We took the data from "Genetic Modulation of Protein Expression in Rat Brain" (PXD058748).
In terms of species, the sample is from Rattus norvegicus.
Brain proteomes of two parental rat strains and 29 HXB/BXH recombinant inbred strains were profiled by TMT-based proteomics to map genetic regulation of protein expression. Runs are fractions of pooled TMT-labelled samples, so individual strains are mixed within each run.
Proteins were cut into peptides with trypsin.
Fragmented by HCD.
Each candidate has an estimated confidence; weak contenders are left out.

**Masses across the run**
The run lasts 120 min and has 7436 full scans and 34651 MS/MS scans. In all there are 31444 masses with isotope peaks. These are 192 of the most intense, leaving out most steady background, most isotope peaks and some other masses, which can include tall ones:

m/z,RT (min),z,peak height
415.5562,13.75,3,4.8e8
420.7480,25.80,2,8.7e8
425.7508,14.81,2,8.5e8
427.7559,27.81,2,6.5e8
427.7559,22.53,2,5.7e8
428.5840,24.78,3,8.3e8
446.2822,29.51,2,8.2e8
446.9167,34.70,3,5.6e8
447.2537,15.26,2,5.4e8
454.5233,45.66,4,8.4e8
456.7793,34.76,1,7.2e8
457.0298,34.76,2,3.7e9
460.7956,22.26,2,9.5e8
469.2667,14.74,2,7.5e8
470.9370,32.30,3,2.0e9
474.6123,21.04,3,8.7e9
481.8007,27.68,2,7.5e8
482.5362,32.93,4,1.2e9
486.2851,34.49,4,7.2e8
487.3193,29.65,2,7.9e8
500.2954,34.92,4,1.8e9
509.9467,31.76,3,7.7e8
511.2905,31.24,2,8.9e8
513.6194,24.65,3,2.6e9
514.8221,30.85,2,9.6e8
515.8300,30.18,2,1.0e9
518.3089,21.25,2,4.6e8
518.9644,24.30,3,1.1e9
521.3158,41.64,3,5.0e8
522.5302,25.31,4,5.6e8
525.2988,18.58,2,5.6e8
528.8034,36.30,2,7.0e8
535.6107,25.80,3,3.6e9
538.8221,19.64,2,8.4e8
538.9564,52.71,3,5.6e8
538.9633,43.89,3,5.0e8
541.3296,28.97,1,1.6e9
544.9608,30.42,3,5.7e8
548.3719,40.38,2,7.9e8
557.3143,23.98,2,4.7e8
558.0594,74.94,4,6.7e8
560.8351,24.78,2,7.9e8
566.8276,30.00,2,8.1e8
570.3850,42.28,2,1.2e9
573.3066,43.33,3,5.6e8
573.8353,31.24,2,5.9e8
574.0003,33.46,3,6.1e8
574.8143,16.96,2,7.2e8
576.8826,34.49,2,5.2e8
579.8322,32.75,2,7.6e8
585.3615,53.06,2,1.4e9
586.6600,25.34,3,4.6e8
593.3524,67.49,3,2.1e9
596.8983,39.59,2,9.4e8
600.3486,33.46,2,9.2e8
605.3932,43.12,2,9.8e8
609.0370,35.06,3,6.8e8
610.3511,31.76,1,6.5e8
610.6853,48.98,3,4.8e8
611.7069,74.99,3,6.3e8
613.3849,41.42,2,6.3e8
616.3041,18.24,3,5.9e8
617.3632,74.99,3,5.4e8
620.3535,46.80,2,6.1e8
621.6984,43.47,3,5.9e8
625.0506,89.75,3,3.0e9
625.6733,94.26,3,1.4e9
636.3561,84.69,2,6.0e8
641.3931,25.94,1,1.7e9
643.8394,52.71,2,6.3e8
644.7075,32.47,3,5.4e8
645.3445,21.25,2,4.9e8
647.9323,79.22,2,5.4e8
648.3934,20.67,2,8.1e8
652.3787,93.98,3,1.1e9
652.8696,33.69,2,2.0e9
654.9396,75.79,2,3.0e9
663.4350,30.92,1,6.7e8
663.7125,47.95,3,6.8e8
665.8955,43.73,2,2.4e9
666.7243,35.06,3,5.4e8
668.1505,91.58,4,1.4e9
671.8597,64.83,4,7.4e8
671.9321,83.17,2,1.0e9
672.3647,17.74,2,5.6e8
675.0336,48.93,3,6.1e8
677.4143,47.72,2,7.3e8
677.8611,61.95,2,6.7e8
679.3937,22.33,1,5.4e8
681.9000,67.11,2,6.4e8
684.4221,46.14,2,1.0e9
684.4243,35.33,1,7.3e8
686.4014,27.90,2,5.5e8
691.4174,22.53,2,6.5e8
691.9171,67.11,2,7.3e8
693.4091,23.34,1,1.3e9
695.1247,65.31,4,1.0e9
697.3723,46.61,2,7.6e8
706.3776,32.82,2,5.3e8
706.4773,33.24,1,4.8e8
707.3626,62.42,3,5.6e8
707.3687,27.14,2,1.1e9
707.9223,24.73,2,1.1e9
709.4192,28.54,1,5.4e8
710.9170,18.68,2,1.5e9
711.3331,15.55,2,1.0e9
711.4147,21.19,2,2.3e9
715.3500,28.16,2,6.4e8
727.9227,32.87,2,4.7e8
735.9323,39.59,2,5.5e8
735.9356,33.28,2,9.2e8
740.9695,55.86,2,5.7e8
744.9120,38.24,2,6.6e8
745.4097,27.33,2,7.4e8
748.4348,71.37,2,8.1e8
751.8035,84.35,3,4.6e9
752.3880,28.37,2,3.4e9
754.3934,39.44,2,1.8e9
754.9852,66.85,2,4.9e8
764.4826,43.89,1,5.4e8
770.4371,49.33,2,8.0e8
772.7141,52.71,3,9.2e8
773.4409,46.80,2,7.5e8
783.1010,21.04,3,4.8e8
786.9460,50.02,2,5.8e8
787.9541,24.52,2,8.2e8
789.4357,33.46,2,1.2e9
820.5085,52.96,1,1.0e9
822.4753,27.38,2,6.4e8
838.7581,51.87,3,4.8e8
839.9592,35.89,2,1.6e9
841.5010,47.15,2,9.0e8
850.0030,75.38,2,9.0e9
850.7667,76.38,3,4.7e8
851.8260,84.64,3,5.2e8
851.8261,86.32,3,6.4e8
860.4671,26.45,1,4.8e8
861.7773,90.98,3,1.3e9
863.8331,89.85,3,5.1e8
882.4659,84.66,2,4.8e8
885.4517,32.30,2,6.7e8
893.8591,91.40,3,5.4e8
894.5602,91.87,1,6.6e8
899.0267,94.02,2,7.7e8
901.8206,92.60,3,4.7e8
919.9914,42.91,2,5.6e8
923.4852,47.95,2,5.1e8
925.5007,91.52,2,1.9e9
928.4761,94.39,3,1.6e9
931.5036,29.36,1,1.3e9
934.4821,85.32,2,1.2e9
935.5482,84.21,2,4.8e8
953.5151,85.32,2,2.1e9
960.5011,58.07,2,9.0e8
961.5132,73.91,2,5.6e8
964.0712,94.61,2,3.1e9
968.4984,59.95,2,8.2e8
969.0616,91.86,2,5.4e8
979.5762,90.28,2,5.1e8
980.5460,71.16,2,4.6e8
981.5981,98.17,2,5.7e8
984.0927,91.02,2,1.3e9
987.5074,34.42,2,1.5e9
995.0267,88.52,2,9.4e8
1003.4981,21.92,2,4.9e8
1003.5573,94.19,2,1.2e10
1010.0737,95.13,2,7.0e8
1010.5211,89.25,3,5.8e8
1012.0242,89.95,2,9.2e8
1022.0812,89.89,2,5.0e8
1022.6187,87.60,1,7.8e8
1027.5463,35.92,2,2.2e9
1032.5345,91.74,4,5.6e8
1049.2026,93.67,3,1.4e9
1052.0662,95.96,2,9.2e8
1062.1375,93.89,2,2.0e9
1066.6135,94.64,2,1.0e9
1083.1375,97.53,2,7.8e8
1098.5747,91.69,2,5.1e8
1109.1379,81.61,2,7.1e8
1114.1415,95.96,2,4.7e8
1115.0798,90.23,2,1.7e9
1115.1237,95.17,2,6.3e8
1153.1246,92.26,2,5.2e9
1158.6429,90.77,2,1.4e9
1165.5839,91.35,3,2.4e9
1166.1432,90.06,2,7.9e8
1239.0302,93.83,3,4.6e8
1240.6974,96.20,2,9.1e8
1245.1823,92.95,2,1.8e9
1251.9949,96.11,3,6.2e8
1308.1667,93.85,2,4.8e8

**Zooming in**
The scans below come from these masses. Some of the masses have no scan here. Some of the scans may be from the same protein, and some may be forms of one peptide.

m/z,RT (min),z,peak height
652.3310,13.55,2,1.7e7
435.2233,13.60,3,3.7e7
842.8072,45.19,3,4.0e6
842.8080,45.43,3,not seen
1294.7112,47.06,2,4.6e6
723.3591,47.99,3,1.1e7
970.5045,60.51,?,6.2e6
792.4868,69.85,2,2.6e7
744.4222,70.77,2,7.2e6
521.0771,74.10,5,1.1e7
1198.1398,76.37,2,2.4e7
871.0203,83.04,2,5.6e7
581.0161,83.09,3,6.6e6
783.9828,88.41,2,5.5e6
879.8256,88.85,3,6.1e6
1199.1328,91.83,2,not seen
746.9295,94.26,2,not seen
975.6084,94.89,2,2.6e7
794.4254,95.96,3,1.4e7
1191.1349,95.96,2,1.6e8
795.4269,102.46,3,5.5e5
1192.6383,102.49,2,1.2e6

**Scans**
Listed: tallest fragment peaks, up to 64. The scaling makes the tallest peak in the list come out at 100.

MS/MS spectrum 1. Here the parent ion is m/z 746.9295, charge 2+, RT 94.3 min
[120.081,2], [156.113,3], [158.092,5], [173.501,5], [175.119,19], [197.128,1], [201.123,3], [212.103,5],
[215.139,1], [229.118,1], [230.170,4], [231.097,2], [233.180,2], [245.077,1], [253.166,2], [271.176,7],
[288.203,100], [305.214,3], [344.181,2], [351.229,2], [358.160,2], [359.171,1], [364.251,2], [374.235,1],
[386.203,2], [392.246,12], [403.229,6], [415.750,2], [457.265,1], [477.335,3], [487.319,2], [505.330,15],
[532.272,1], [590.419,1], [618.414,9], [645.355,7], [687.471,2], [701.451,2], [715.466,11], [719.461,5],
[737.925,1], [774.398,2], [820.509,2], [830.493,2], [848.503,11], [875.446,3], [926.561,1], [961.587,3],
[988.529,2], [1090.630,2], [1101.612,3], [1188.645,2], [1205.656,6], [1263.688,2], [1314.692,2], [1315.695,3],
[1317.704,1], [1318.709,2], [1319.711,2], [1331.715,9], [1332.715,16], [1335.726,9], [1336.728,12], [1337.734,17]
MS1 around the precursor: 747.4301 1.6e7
Assignment: (+304.21)-SLLTEIEDLR (confidence 99%)
Annotated peaks: y1-17 (158.09), y1 (175.12), int. LT-18 (197.13), int. DL-28 (201.12), int. LT (215.14), int. DL (229.12), int. TE (231.10), int. ED (245.08), y2-17 (271.18), y2 (288.20), whole tag (305.21), int. LTE (344.18), int. IED (358.16), a1 (364.25), y3-17 (386.20), b1 (392.25), y3 (403.23), int. LLTE (457.27), a2 (477.34), b2-18 (487.32), b2 (505.33), y4 (532.27), a3 (590.42), b3 (618.41), y5 (645.36), b4-18 (701.45), b4 (719.46), prec-18^2+ (737.93), y6 (774.40), a5 (820.51), b5-18 (830.49), b5 (848.50), y7 (875.45), b6 (961.59), y8 (988.53), b7 (1090.63), y9 (1101.61), b8 (1205.66)

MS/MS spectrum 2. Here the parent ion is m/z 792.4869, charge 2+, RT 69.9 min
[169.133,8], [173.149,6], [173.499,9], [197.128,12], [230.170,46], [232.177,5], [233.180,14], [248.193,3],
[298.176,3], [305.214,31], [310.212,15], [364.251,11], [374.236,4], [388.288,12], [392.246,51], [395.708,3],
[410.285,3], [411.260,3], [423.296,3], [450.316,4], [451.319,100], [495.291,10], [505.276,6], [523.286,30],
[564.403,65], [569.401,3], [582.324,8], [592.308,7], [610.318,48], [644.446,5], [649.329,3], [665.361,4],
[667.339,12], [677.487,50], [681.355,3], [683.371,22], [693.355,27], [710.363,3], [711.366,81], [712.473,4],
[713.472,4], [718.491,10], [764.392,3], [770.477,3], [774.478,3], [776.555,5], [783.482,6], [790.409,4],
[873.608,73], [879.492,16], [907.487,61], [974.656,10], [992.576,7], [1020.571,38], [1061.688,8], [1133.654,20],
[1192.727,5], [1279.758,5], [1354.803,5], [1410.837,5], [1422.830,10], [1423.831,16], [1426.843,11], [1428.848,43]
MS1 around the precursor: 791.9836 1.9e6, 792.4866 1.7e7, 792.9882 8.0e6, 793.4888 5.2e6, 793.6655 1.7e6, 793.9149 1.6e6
Assignment: (+304.21)-SMSTPVILK(+304.21) (confidence 99%)
Annotated peaks: int. PV-28 (169.13), int. PV (197.13), int. TPV (298.18), whole tag (305.21), int. PVI (310.21), a1 (364.25), b1 (392.25), int. TPVI (411.26), int. PVIL (423.30), y1 (451.32), a2 (495.29), b2-18 (505.28), b2 (523.29), y2 (564.40), a3 (582.32), b3-18 (592.31), b3 (610.32), y3 (677.49), a4 (683.37), b4-18 (693.36), b4 (711.37), y4 (776.56), prec-18^2+ (783.48), b5-18 (790.41), y5 (873.61), a6 (879.49), b6 (907.49), y6 (974.66), a7 (992.58), b7 (1020.57), y7 (1061.69), b8 (1133.65), y8 (1192.73)

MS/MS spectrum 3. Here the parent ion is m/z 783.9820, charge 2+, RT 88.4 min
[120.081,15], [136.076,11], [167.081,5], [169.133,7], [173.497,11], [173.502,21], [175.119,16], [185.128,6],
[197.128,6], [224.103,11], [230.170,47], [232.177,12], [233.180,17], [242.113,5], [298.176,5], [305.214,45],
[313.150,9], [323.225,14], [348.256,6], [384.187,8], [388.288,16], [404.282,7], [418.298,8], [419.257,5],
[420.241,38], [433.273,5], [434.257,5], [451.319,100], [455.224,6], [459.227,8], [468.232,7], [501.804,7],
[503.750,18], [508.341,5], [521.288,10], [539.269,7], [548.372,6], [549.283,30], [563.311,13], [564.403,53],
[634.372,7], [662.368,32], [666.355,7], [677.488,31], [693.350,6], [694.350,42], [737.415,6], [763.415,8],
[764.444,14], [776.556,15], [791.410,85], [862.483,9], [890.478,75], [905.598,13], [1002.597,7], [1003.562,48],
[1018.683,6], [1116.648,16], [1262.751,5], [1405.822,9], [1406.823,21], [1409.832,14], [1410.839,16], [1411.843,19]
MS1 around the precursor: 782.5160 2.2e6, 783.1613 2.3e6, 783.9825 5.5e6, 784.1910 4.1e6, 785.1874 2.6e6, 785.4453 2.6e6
Assignment: (+304.21)-DELEVILK(+304.21) (confidence 99%)
Annotated peaks: whole tag (305.21), b1 (420.24), y1 (451.32), a2 (521.29), b2 (549.28), y2 (564.40), a3 (634.37), b3 (662.37), y3 (677.49), a4 (763.42), y4 (776.56), b4 (791.41), a5 (862.48), b5 (890.48), y5 (905.60), b6 (1003.56), y6 (1018.68), b7 (1116.65)

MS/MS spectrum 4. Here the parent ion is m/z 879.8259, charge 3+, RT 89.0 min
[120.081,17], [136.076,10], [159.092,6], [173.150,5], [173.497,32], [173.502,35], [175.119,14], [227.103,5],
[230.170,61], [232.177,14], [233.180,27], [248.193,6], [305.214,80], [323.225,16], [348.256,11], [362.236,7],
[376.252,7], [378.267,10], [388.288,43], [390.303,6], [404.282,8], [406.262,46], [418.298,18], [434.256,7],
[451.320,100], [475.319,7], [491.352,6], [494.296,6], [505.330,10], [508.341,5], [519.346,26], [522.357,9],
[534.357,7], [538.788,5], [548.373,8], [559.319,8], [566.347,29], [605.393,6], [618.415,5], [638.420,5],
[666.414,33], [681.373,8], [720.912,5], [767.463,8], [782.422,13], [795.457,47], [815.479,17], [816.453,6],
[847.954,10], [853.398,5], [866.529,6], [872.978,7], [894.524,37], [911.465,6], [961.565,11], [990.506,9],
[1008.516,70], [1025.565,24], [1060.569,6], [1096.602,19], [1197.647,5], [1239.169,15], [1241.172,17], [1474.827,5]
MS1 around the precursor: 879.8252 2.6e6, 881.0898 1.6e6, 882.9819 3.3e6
Assignment: (+304.21)-TLFEVMATK(+304.21)PETDDK(+304.21) (confidence 99%)
Annotated peaks: Imm-F (120.08), int. PE (227.10), whole tag (305.21), a1 (378.27), b1 (406.26), y1 (451.32), a2 (491.35), b2 (519.35), int. TK(+304.21) (534.36), y2 (566.35), int. ATK(+304.21) (605.39), a3 (638.42), b3 (666.41), y3 (681.37), y7^2+ (720.91), a4 (767.46), y4 (782.42), b4 (795.46), b9^2+ (815.48), a5 (866.53), b5 (894.52), y5 (911.47), y6-18 (990.51), y6 (1008.52), b6 (1025.57), b7 (1096.60), b8 (1197.65)

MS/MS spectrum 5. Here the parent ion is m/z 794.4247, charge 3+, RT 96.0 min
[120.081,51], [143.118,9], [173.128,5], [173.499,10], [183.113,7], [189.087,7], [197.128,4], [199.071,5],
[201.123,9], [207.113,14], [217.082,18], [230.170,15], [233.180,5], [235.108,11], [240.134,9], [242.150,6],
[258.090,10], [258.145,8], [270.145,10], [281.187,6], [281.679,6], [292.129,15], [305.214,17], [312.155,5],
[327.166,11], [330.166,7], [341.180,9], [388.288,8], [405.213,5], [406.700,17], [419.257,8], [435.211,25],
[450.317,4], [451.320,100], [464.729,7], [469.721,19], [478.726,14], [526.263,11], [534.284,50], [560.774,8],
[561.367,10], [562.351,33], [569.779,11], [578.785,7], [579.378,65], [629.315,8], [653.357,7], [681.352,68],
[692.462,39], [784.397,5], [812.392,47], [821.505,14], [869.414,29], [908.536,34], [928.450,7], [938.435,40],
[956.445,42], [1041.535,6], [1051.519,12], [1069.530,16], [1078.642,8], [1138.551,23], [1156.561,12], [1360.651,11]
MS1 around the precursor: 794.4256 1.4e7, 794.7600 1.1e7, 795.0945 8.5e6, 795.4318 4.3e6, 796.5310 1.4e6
Assignment: (+304.21)-NDFMGSLSFGISELQK(+304.21) (confidence 99%)
Annotated peaks: Imm-F (120.08), int. SL-28 (173.13), int. SL-18 (183.11), int. SE-28 (189.09), int. SE-18 (199.07), int. SL (201.12), int. SF-28 (207.11), int. SE (217.08), int. SF (235.11), int. GSL-18 (240.13), int. LQ (242.15), int. GSL (258.15), y2-17^2+ (281.68), int. SFG (292.13), whole tag (305.21), int. ISE-18 (312.16), int. ISE (330.17), int. LSFG (405.21), b1 (419.26), y1 (451.32), b2 (534.28), y2-18 (561.37), y2-17 (562.35), y2 (579.38), a3 (653.36), b3 (681.35), y3 (692.46), a4 (784.40), b4 (812.39), y4 (821.51), b5 (869.41), y5 (908.54), a6 (928.45), b6-18 (938.44), b6 (956.45), a7 (1041.54), b7-18 (1051.52), b7 (1069.53), y7 (1078.64), b8-18 (1138.55), b8 (1156.56), b10 (1360.65)

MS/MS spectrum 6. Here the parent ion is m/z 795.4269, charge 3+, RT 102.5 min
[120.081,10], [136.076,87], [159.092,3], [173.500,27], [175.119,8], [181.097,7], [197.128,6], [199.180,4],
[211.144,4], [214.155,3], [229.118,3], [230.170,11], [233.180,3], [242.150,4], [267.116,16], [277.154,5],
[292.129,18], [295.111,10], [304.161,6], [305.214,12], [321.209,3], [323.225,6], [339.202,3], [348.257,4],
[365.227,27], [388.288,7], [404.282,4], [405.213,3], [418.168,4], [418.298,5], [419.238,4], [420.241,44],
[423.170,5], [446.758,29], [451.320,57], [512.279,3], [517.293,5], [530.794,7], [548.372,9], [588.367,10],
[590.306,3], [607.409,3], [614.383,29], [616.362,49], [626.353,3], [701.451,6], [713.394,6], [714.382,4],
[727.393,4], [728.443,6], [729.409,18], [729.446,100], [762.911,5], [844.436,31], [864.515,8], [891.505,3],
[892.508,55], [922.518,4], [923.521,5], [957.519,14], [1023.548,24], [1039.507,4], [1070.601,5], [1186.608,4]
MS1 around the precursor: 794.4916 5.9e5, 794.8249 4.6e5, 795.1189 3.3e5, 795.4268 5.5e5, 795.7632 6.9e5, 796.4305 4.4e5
Assignment: (+304.21)-DPVLYMYQLLDDYK(+304.21) (confidence 99%)
Annotated peaks: Imm-Y (136.08), int. PV (197.13), int. QL-28 (214.16), int. LD (229.12), int. QL (242.15), int. YM-28 (267.12), int. LY (277.15), int. YQ (292.13), int. YM (295.11), whole tag (305.21), int. YQL (405.21), b1 (420.24), int. MYQ (423.17), y1 (451.32), b2 (517.29), a3 (588.37), y11^3+ (590.31), y2 (614.38), b3 (616.36), a4 (701.45), y3 (729.41), b4 (729.45), y4 (844.44), a5 (864.52), b5 (892.51), y5 (957.52), b6 (1023.55), y6 (1070.60), b7 (1186.61)

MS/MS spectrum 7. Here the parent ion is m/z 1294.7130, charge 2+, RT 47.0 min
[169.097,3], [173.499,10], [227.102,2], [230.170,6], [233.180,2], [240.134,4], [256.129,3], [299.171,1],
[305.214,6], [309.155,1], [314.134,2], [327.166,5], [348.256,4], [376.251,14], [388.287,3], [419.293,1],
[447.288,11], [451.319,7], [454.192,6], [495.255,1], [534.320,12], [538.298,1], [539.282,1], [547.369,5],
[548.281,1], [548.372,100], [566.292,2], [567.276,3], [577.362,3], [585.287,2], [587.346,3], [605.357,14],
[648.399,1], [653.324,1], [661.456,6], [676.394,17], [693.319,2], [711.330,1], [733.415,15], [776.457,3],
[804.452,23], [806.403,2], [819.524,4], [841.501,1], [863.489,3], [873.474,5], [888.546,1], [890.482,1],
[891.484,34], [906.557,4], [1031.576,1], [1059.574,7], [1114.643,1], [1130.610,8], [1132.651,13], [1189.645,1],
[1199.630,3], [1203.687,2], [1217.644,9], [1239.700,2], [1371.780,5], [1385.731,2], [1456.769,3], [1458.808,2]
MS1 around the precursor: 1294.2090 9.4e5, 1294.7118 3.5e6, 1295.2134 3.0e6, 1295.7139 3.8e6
Assignment: (+304.21)-AASAAGASPAASPAAPESGTIPK(+304.21) (confidence 99%)
Annotated peaks: int. PA (169.10), int. PE (227.10), int. PAA (240.13), int. ASP (256.13), whole tag (305.21), int. PES (314.13), int. ASPA (327.17), a1 (348.26), b1 (376.25), a2 (419.29), b2 (447.29), y1 (451.32), int. PAASPA (495.26), b3 (534.32), y2 (548.37), a4 (577.36), int. PESGTI (585.29), b4-18 (587.35), b4 (605.36), a5 (648.40), y3 (661.46), b5 (676.39), b6 (733.42), a7 (776.46), b7 (804.45), y5 (819.52), a8 (863.49), b8-18 (873.47), y6-18 (888.55), b8 (891.48), y6 (906.56), a10 (1031.58), b10 (1059.57), y8-18 (1114.64), b11 (1130.61), y8 (1132.65), a12 (1189.65), b12-18 (1199.63), y9 (1203.69), b12 (1217.64), y11 (1371.78), b14 (1385.73), b15 (1456.77), y12 (1458.81)

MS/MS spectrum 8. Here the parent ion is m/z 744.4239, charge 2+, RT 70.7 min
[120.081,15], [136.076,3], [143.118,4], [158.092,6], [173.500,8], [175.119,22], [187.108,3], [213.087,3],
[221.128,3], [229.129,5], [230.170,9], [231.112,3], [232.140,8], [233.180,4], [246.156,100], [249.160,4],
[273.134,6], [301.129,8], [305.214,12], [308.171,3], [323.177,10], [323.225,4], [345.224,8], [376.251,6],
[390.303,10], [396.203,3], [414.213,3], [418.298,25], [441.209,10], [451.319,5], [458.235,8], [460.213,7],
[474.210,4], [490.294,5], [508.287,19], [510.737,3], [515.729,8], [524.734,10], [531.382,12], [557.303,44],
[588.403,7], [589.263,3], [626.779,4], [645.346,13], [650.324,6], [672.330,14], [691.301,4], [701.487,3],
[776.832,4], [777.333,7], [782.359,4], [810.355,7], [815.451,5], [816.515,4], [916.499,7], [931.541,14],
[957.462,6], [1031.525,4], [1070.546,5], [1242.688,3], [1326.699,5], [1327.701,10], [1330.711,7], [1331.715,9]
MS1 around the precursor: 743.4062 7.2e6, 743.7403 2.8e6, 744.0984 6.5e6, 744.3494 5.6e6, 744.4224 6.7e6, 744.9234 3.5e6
Assignment: (+304.21)-LIGIDDVPDAR (confidence 99%)
Annotated peaks: y1-17 (158.09), y1 (175.12), int. PD (213.09), y2-17 (229.13), y2 (246.16), whole tag (305.21), a1 (390.30), b1 (418.30), y4-17 (441.21), y4 (458.24), b2 (531.38), y5 (557.30), b3 (588.40), y6 (672.33), b4 (701.49), b5 (816.52), b6 (931.54), y9 (957.46), y10 (1070.55), b9 (1242.69)

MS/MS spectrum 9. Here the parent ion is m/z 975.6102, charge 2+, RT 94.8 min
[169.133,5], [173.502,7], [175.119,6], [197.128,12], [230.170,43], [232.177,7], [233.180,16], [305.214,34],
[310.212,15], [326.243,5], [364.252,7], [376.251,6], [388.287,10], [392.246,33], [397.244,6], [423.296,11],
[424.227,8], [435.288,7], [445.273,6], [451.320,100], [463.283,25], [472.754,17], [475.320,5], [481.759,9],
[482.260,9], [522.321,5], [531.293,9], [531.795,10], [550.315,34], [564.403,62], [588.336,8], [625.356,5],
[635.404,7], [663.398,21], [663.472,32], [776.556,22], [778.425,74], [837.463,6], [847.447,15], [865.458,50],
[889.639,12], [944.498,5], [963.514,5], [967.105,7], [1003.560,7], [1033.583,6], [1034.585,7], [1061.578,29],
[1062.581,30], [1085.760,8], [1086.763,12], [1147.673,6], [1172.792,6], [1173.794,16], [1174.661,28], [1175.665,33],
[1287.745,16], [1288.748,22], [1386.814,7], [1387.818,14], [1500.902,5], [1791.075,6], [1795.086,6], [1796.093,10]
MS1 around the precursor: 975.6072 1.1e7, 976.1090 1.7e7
Assignment: (+304.21)-SASLDSPVLLVIK(+304.21) (confidence 99%)
Annotated peaks: int. PV-28 (169.13), int. PV (197.13), whole tag (305.21), int. PVL (310.21), int. VLL (326.24), a1 (364.25), b1 (392.25), int. SPVL (397.24), int. PVLL (423.30), a2 (435.29), b2-18 (445.27), y1 (451.32), b2 (463.28), a3 (522.32), b3 (550.32), y2 (564.40), y9-18^2+ (635.40), b4 (663.40), y3 (663.47), y4 (776.56), b5 (778.43), a6 (837.46), b6-18 (847.45), b6 (865.46), y5 (889.64), b7-18 (944.50), a8 (1033.58), a8 isotope (1034.59), b8 (1061.58), b8 isotope (1062.58), y7 (1085.76), y8 (1172.79), b9 (1174.66), b9 isotope (1175.67), b10 (1287.75), b10 isotope (1288.75), b11 (1386.81)

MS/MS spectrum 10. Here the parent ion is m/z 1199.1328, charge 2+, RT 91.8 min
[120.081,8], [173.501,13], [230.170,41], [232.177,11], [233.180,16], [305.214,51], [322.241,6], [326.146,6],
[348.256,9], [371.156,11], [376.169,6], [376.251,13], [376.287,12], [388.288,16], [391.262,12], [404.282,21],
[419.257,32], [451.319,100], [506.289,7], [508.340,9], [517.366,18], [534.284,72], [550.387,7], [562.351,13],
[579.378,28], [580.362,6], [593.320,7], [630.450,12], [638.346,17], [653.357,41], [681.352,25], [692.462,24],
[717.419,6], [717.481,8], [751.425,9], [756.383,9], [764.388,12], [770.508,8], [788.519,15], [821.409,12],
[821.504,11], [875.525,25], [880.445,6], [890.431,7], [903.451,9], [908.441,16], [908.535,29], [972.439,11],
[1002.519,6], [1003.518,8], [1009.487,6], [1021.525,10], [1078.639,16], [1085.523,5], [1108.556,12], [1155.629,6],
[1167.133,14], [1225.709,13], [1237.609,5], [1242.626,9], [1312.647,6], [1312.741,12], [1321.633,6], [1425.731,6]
Compared with scan 5, this peptide measures about 16.00 Da heavier. Shared peaks include scan 5's b2, b3, y1, y2, y3, y4, y5 and y7. Moved by the same mass: that scan's b6 to 972.44, b7 to 1085.52.
Assignment: (+304.21)-NDFM(+15.99)GSLSFGISELQK(+304.21) (confidence 99%)
Annotated peaks: Imm-F (120.08), whole tag (305.21), a1 (391.26), b1 (419.26), y1 (451.32), a2 (506.29), b2 (534.28), y2-17 (562.35), y2 (579.38), a3 (653.36), b3 (681.35), y3 (692.46), b4-64 (764.39), b5-64 (821.41), y4 (821.50), b6-64 (908.44), y5 (908.54), b6 (972.44), b7-64 (1021.53), y7 (1078.64), b7 (1085.52), b8-64 (1108.56), prec-64^2+ (1167.13), y8 (1225.71), b10-64 (1312.65), y9 (1312.74), b11-64 (1425.73)

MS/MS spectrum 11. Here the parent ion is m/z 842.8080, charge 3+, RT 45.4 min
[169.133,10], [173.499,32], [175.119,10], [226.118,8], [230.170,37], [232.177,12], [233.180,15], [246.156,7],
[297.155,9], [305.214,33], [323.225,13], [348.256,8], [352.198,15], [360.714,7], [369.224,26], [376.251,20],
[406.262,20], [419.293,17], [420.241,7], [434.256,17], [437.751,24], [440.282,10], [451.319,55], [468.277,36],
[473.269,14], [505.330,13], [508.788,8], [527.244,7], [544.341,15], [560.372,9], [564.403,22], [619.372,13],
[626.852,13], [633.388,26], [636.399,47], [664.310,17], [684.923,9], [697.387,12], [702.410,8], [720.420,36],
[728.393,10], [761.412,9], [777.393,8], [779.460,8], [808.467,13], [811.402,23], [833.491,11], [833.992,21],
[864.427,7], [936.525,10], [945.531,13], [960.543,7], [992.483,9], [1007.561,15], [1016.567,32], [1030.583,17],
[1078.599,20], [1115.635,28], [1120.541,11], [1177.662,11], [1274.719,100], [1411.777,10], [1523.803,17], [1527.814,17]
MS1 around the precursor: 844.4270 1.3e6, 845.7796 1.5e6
Assignment: (+304.21)-TVQSPGAAVHPVAAQSPGVVPPR (confidence 99%)
Annotated peaks: y1 (175.12), int. PGA (226.12), int. PGAA (297.16), whole tag (305.21), y3-17 (352.20), y3 (369.22), b1 (406.26), b2 (505.33), b10^2+ (626.85), b3 (633.39), y14-18^2+ (697.39), b4-18 (702.41), b4 (720.42), y8 (808.47), y9 (936.53), b7 (945.53), y10 (1007.56), b8 (1016.57), y11 (1078.60), b9 (1115.64), y12 (1177.66), y13 (1274.72), y14 (1411.78)

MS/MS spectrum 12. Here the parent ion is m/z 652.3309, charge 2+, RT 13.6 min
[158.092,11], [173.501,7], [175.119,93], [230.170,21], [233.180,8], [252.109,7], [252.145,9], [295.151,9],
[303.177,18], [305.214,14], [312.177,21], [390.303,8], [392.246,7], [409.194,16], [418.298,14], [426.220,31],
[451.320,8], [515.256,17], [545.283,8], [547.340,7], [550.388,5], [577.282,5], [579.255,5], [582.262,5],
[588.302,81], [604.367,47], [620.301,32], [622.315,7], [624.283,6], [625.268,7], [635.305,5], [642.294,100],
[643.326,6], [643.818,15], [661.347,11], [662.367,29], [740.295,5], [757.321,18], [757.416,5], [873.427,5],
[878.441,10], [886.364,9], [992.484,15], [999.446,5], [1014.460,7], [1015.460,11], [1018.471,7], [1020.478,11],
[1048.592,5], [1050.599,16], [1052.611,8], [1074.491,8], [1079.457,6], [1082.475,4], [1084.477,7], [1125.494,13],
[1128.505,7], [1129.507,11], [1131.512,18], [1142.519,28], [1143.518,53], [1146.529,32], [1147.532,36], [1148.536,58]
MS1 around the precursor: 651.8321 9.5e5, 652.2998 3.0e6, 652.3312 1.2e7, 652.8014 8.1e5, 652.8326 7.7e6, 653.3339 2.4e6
Assignment: (+304.21)-LEDSENHR (confidence 99%)
Annotated peaks: y1-17 (158.09), y1 (175.12), y2-17 (295.15), whole tag (305.21), y2 (312.18), a1 (390.30), y3-17 (409.19), b1 (418.30), y3 (426.22), b2 (547.34), y5-18 (624.28), y5-17 (625.27), y5 (642.29), prec-18^2+ (643.33), prec-17^2+ (643.82), b3 (662.37), y6-17 (740.30), y6 (757.32), b5 (878.44), y7 (886.36), b6 (992.48)

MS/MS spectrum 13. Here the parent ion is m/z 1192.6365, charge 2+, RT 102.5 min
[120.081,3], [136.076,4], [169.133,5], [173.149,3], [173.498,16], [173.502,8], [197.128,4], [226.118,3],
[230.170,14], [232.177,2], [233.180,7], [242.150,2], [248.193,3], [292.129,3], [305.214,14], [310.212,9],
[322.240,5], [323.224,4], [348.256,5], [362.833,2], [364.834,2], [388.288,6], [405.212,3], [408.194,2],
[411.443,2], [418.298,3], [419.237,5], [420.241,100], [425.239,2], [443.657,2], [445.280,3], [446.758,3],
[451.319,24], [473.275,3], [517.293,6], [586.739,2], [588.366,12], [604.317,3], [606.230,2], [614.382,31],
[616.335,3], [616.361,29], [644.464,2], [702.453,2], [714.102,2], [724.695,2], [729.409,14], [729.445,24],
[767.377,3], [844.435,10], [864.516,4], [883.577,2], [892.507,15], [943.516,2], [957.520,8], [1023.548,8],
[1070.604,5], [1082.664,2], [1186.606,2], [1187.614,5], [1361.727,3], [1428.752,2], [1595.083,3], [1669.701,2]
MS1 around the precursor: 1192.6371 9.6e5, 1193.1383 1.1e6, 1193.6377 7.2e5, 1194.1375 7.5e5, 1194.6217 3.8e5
Same neutral mass as scan 6, in a different charge state and at about the same time. Recurring here: scan 6's b6, b7, y1, y2, y3, y4, y5 and y6.
Assignment: (+304.21)-DPVLYMYQLLDDYK(+304.21) (confidence 99%)
Annotated peaks: Imm-Y (136.08), int. PV-28 (169.13), int. PV (197.13), int. QL (242.15), int. YQ (292.13), whole tag (305.21), int. PVL (310.21), int. YQL (405.21), int. LYM (408.19), b1 (420.24), y1 (451.32), int. PVLY (473.28), b2 (517.29), a3 (588.37), int. PVLYM (604.32), y2 (614.38), b3 (616.36), y3 (729.41), b4 (729.45), int. PVLYMY (767.38), y4 (844.44), a5 (864.52), b5 (892.51), y5 (957.52), b6 (1023.55), y6 (1070.60), b7 (1186.61), y8 (1361.73)

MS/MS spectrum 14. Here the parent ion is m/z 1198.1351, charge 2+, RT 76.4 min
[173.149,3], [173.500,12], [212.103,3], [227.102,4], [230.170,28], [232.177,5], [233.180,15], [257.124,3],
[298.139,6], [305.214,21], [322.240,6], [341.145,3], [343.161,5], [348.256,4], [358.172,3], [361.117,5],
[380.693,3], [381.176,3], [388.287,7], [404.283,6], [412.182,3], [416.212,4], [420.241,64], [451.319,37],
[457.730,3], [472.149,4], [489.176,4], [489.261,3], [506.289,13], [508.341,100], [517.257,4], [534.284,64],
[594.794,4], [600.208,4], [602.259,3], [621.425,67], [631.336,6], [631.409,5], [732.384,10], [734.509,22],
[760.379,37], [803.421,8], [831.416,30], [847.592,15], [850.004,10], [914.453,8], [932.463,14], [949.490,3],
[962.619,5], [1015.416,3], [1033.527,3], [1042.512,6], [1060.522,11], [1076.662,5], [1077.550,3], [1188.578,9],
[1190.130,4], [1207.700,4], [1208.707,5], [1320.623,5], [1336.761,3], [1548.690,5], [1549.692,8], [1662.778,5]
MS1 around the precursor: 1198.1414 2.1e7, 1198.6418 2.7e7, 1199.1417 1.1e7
Assignment: (+304.21)-DNPEATQQMNDLIIGK(+304.21) (confidence 90%)
Annotated peaks: int. NP (212.10), int. PE (227.10), int. QQ (257.12), int. PEA (298.14), whole tag (305.21), int. NPE (341.15), int. NDL (343.16), int. TQQ (358.17), int. MND (361.12), int. NPEA (412.18), b1 (420.24), y1 (451.32), int. QMND (489.18), a2 (506.29), y2 (508.34), b2-17 (517.26), b2 (534.28), y3 (621.43), b3 (631.34), a4 (732.38), y4 (734.51), b4 (760.38), a5 (803.42), b5 (831.42), y5 (847.59), b6-18 (914.45), b6 (932.46), y6 (962.62), b7-18 (1042.51), b7 (1060.52), y7 (1076.66), b8 (1188.58), y8 (1207.70), y8 isotope (1208.71), b11 (1548.69), b11 isotope (1549.69)

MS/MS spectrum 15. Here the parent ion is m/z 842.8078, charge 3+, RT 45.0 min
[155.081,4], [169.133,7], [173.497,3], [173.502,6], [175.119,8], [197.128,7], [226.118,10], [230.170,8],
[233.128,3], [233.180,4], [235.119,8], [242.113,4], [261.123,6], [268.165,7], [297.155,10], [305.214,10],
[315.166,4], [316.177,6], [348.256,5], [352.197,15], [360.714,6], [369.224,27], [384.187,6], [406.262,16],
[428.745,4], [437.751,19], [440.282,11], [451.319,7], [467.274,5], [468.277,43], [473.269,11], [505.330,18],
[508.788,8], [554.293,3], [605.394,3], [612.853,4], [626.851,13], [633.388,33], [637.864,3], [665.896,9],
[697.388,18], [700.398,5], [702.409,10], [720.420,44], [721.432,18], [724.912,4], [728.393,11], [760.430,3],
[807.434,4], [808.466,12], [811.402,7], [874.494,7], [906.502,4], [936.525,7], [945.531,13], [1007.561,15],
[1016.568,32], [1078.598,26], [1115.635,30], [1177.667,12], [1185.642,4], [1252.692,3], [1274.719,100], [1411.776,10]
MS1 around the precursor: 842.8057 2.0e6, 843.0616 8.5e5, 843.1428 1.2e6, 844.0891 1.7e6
The same precursor as scan 11 and at about the same time. Recurring here: scan 11's y3, y8, y9, y10, y11, y12, y13 and y14.
Assignment: (+304.21)-TVQSPGAAVHPVAAQSPGVVPPR (confidence 99%)
Annotated peaks: int. PG (155.08), int. PV-28 (169.13), y1 (175.12), int. PV (197.13), int. PGA (226.12), int. HP (235.12), int. SPG (242.11), int. PVA (268.17), int. PGAA (297.16), whole tag (305.21), int. VQS (315.17), y3-17 (352.20), y3 (369.22), int. AQSP (384.19), b1 (406.26), b2 (505.33), int. PVAAQS (554.29), a3 (605.39), b10^2+ (626.85), b3 (633.39), y13^2+ (637.86), y14-18^2+ (697.39), b4-18 (702.41), b4 (720.42), y7 (721.43), b12^2+ (724.91), b13^2+ (760.43), y8 (808.47), b6 (874.49), y9 (936.53), b7 (945.53), y10 (1007.56), b8 (1016.57), y11 (1078.60), b9 (1115.64), y12 (1177.67), b10 (1252.69), y13 (1274.72), y14 (1411.78)

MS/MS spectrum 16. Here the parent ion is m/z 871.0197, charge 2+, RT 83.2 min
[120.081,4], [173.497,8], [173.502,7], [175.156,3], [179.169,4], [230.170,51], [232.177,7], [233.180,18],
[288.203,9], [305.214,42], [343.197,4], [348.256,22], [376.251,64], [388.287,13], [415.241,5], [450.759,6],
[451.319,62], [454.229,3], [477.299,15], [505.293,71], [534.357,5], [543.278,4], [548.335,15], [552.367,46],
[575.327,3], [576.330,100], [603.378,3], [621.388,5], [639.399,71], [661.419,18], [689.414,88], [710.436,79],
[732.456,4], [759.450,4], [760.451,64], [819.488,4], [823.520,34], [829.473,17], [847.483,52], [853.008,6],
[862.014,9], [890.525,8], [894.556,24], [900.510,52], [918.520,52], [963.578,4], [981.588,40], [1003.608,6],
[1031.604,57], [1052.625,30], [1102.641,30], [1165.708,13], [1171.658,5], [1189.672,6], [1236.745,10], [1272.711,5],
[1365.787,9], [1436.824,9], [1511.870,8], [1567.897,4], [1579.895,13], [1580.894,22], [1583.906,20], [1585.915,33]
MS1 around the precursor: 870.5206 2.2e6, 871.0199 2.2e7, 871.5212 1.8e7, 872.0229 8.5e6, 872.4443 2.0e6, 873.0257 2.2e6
Assignment: (+304.21)-AEALASAIASTK(+304.21) (confidence 99%)
Annotated peaks: whole tag (305.21), int. ALAS (343.20), a1 (348.26), b1 (376.25), y1 (451.32), a2 (477.30), b2 (505.29), y2-18 (534.36), a3 (548.34), y2 (552.37), b3 (576.33), y3-18 (621.39), y3 (639.40), a4 (661.42), b4 (689.41), y4 (710.44), a5 (732.46), b5 (760.45), a6 (819.49), y5 (823.52), b6-18 (829.47), b6 (847.48), prec-18^2+ (862.01), a7 (890.53), y6 (894.56), b7-18 (900.51), b7 (918.52), y7-18 (963.58), y7 (981.59), a8 (1003.61), b8 (1031.60), y8 (1052.63), b9 (1102.64), y9 (1165.71), b10-18 (1171.66), b10 (1189.67), y10 (1236.75), b11-18 (1272.71), y11 (1365.79)

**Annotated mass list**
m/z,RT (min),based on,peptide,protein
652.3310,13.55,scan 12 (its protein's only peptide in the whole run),(+304.21)-LEDSENHR,Arhgef7 (rests on one peptide)
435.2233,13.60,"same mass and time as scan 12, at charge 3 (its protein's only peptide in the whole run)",(+304.21)-LEDSENHR,Arhgef7 (rests on one peptide)
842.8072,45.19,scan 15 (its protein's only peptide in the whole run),(+304.21)-TVQSPGAAVHPVAAQSPGVVPPR,Armcx2 (rests on one peptide)
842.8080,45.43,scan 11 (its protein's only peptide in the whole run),(+304.21)-TVQSPGAAVHPVAAQSPGVVPPR,Armcx2 (rests on one peptide)
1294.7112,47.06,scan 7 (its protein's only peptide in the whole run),(+304.21)-AASAAGASPAASPAAPESGTIPK(+304.21),Agps (rests on one peptide)
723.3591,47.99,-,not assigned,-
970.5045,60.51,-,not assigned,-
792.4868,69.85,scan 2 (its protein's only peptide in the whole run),(+304.21)-SMSTPVILK(+304.21),Acot9 (rests on one peptide)
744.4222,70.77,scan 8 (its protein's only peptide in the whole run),(+304.21)-LIGIDDVPDAR,Dab2 (rests on one peptide)
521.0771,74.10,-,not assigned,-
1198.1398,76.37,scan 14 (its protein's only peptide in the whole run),(+304.21)-DNPEATQQMNDLIIGK(+304.21),Ubr4 (rests on one peptide)
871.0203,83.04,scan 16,(+304.21)-AEALASAIASTK(+304.21),Armc1
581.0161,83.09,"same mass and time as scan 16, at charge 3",(+304.21)-AEALASAIASTK(+304.21),Armc1
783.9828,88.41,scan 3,(+304.21)-DELEVILK(+304.21),Mme (or a close relative)
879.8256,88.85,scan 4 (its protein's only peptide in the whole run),(+304.21)-TLFEVMATK(+304.21)PETDDK(+304.21),Zfyve28 (rests on one peptide)
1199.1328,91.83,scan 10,(+304.21)-NDFM(+15.99)GSLSFGISELQK(+304.21),Prkcb
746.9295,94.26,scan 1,(+304.21)-SLLTEIEDLR,Akap9
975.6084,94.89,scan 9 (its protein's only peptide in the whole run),(+304.21)-SASLDSPVLLVIK(+304.21),Ncoa7 (rests on one peptide)
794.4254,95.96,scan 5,(+304.21)-NDFMGSLSFGISELQK(+304.21),Prkcb
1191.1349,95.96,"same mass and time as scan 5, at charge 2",(+304.21)-NDFMGSLSFGISELQK(+304.21),Prkcb
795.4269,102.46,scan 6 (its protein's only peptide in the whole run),(+304.21)-DPVLYMYQLLDDYK(+304.21),Spin1 (rests on one peptide)
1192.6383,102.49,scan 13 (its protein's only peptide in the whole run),(+304.21)-DPVLYMYQLLDDYK(+304.21),Spin1 (rests on one peptide)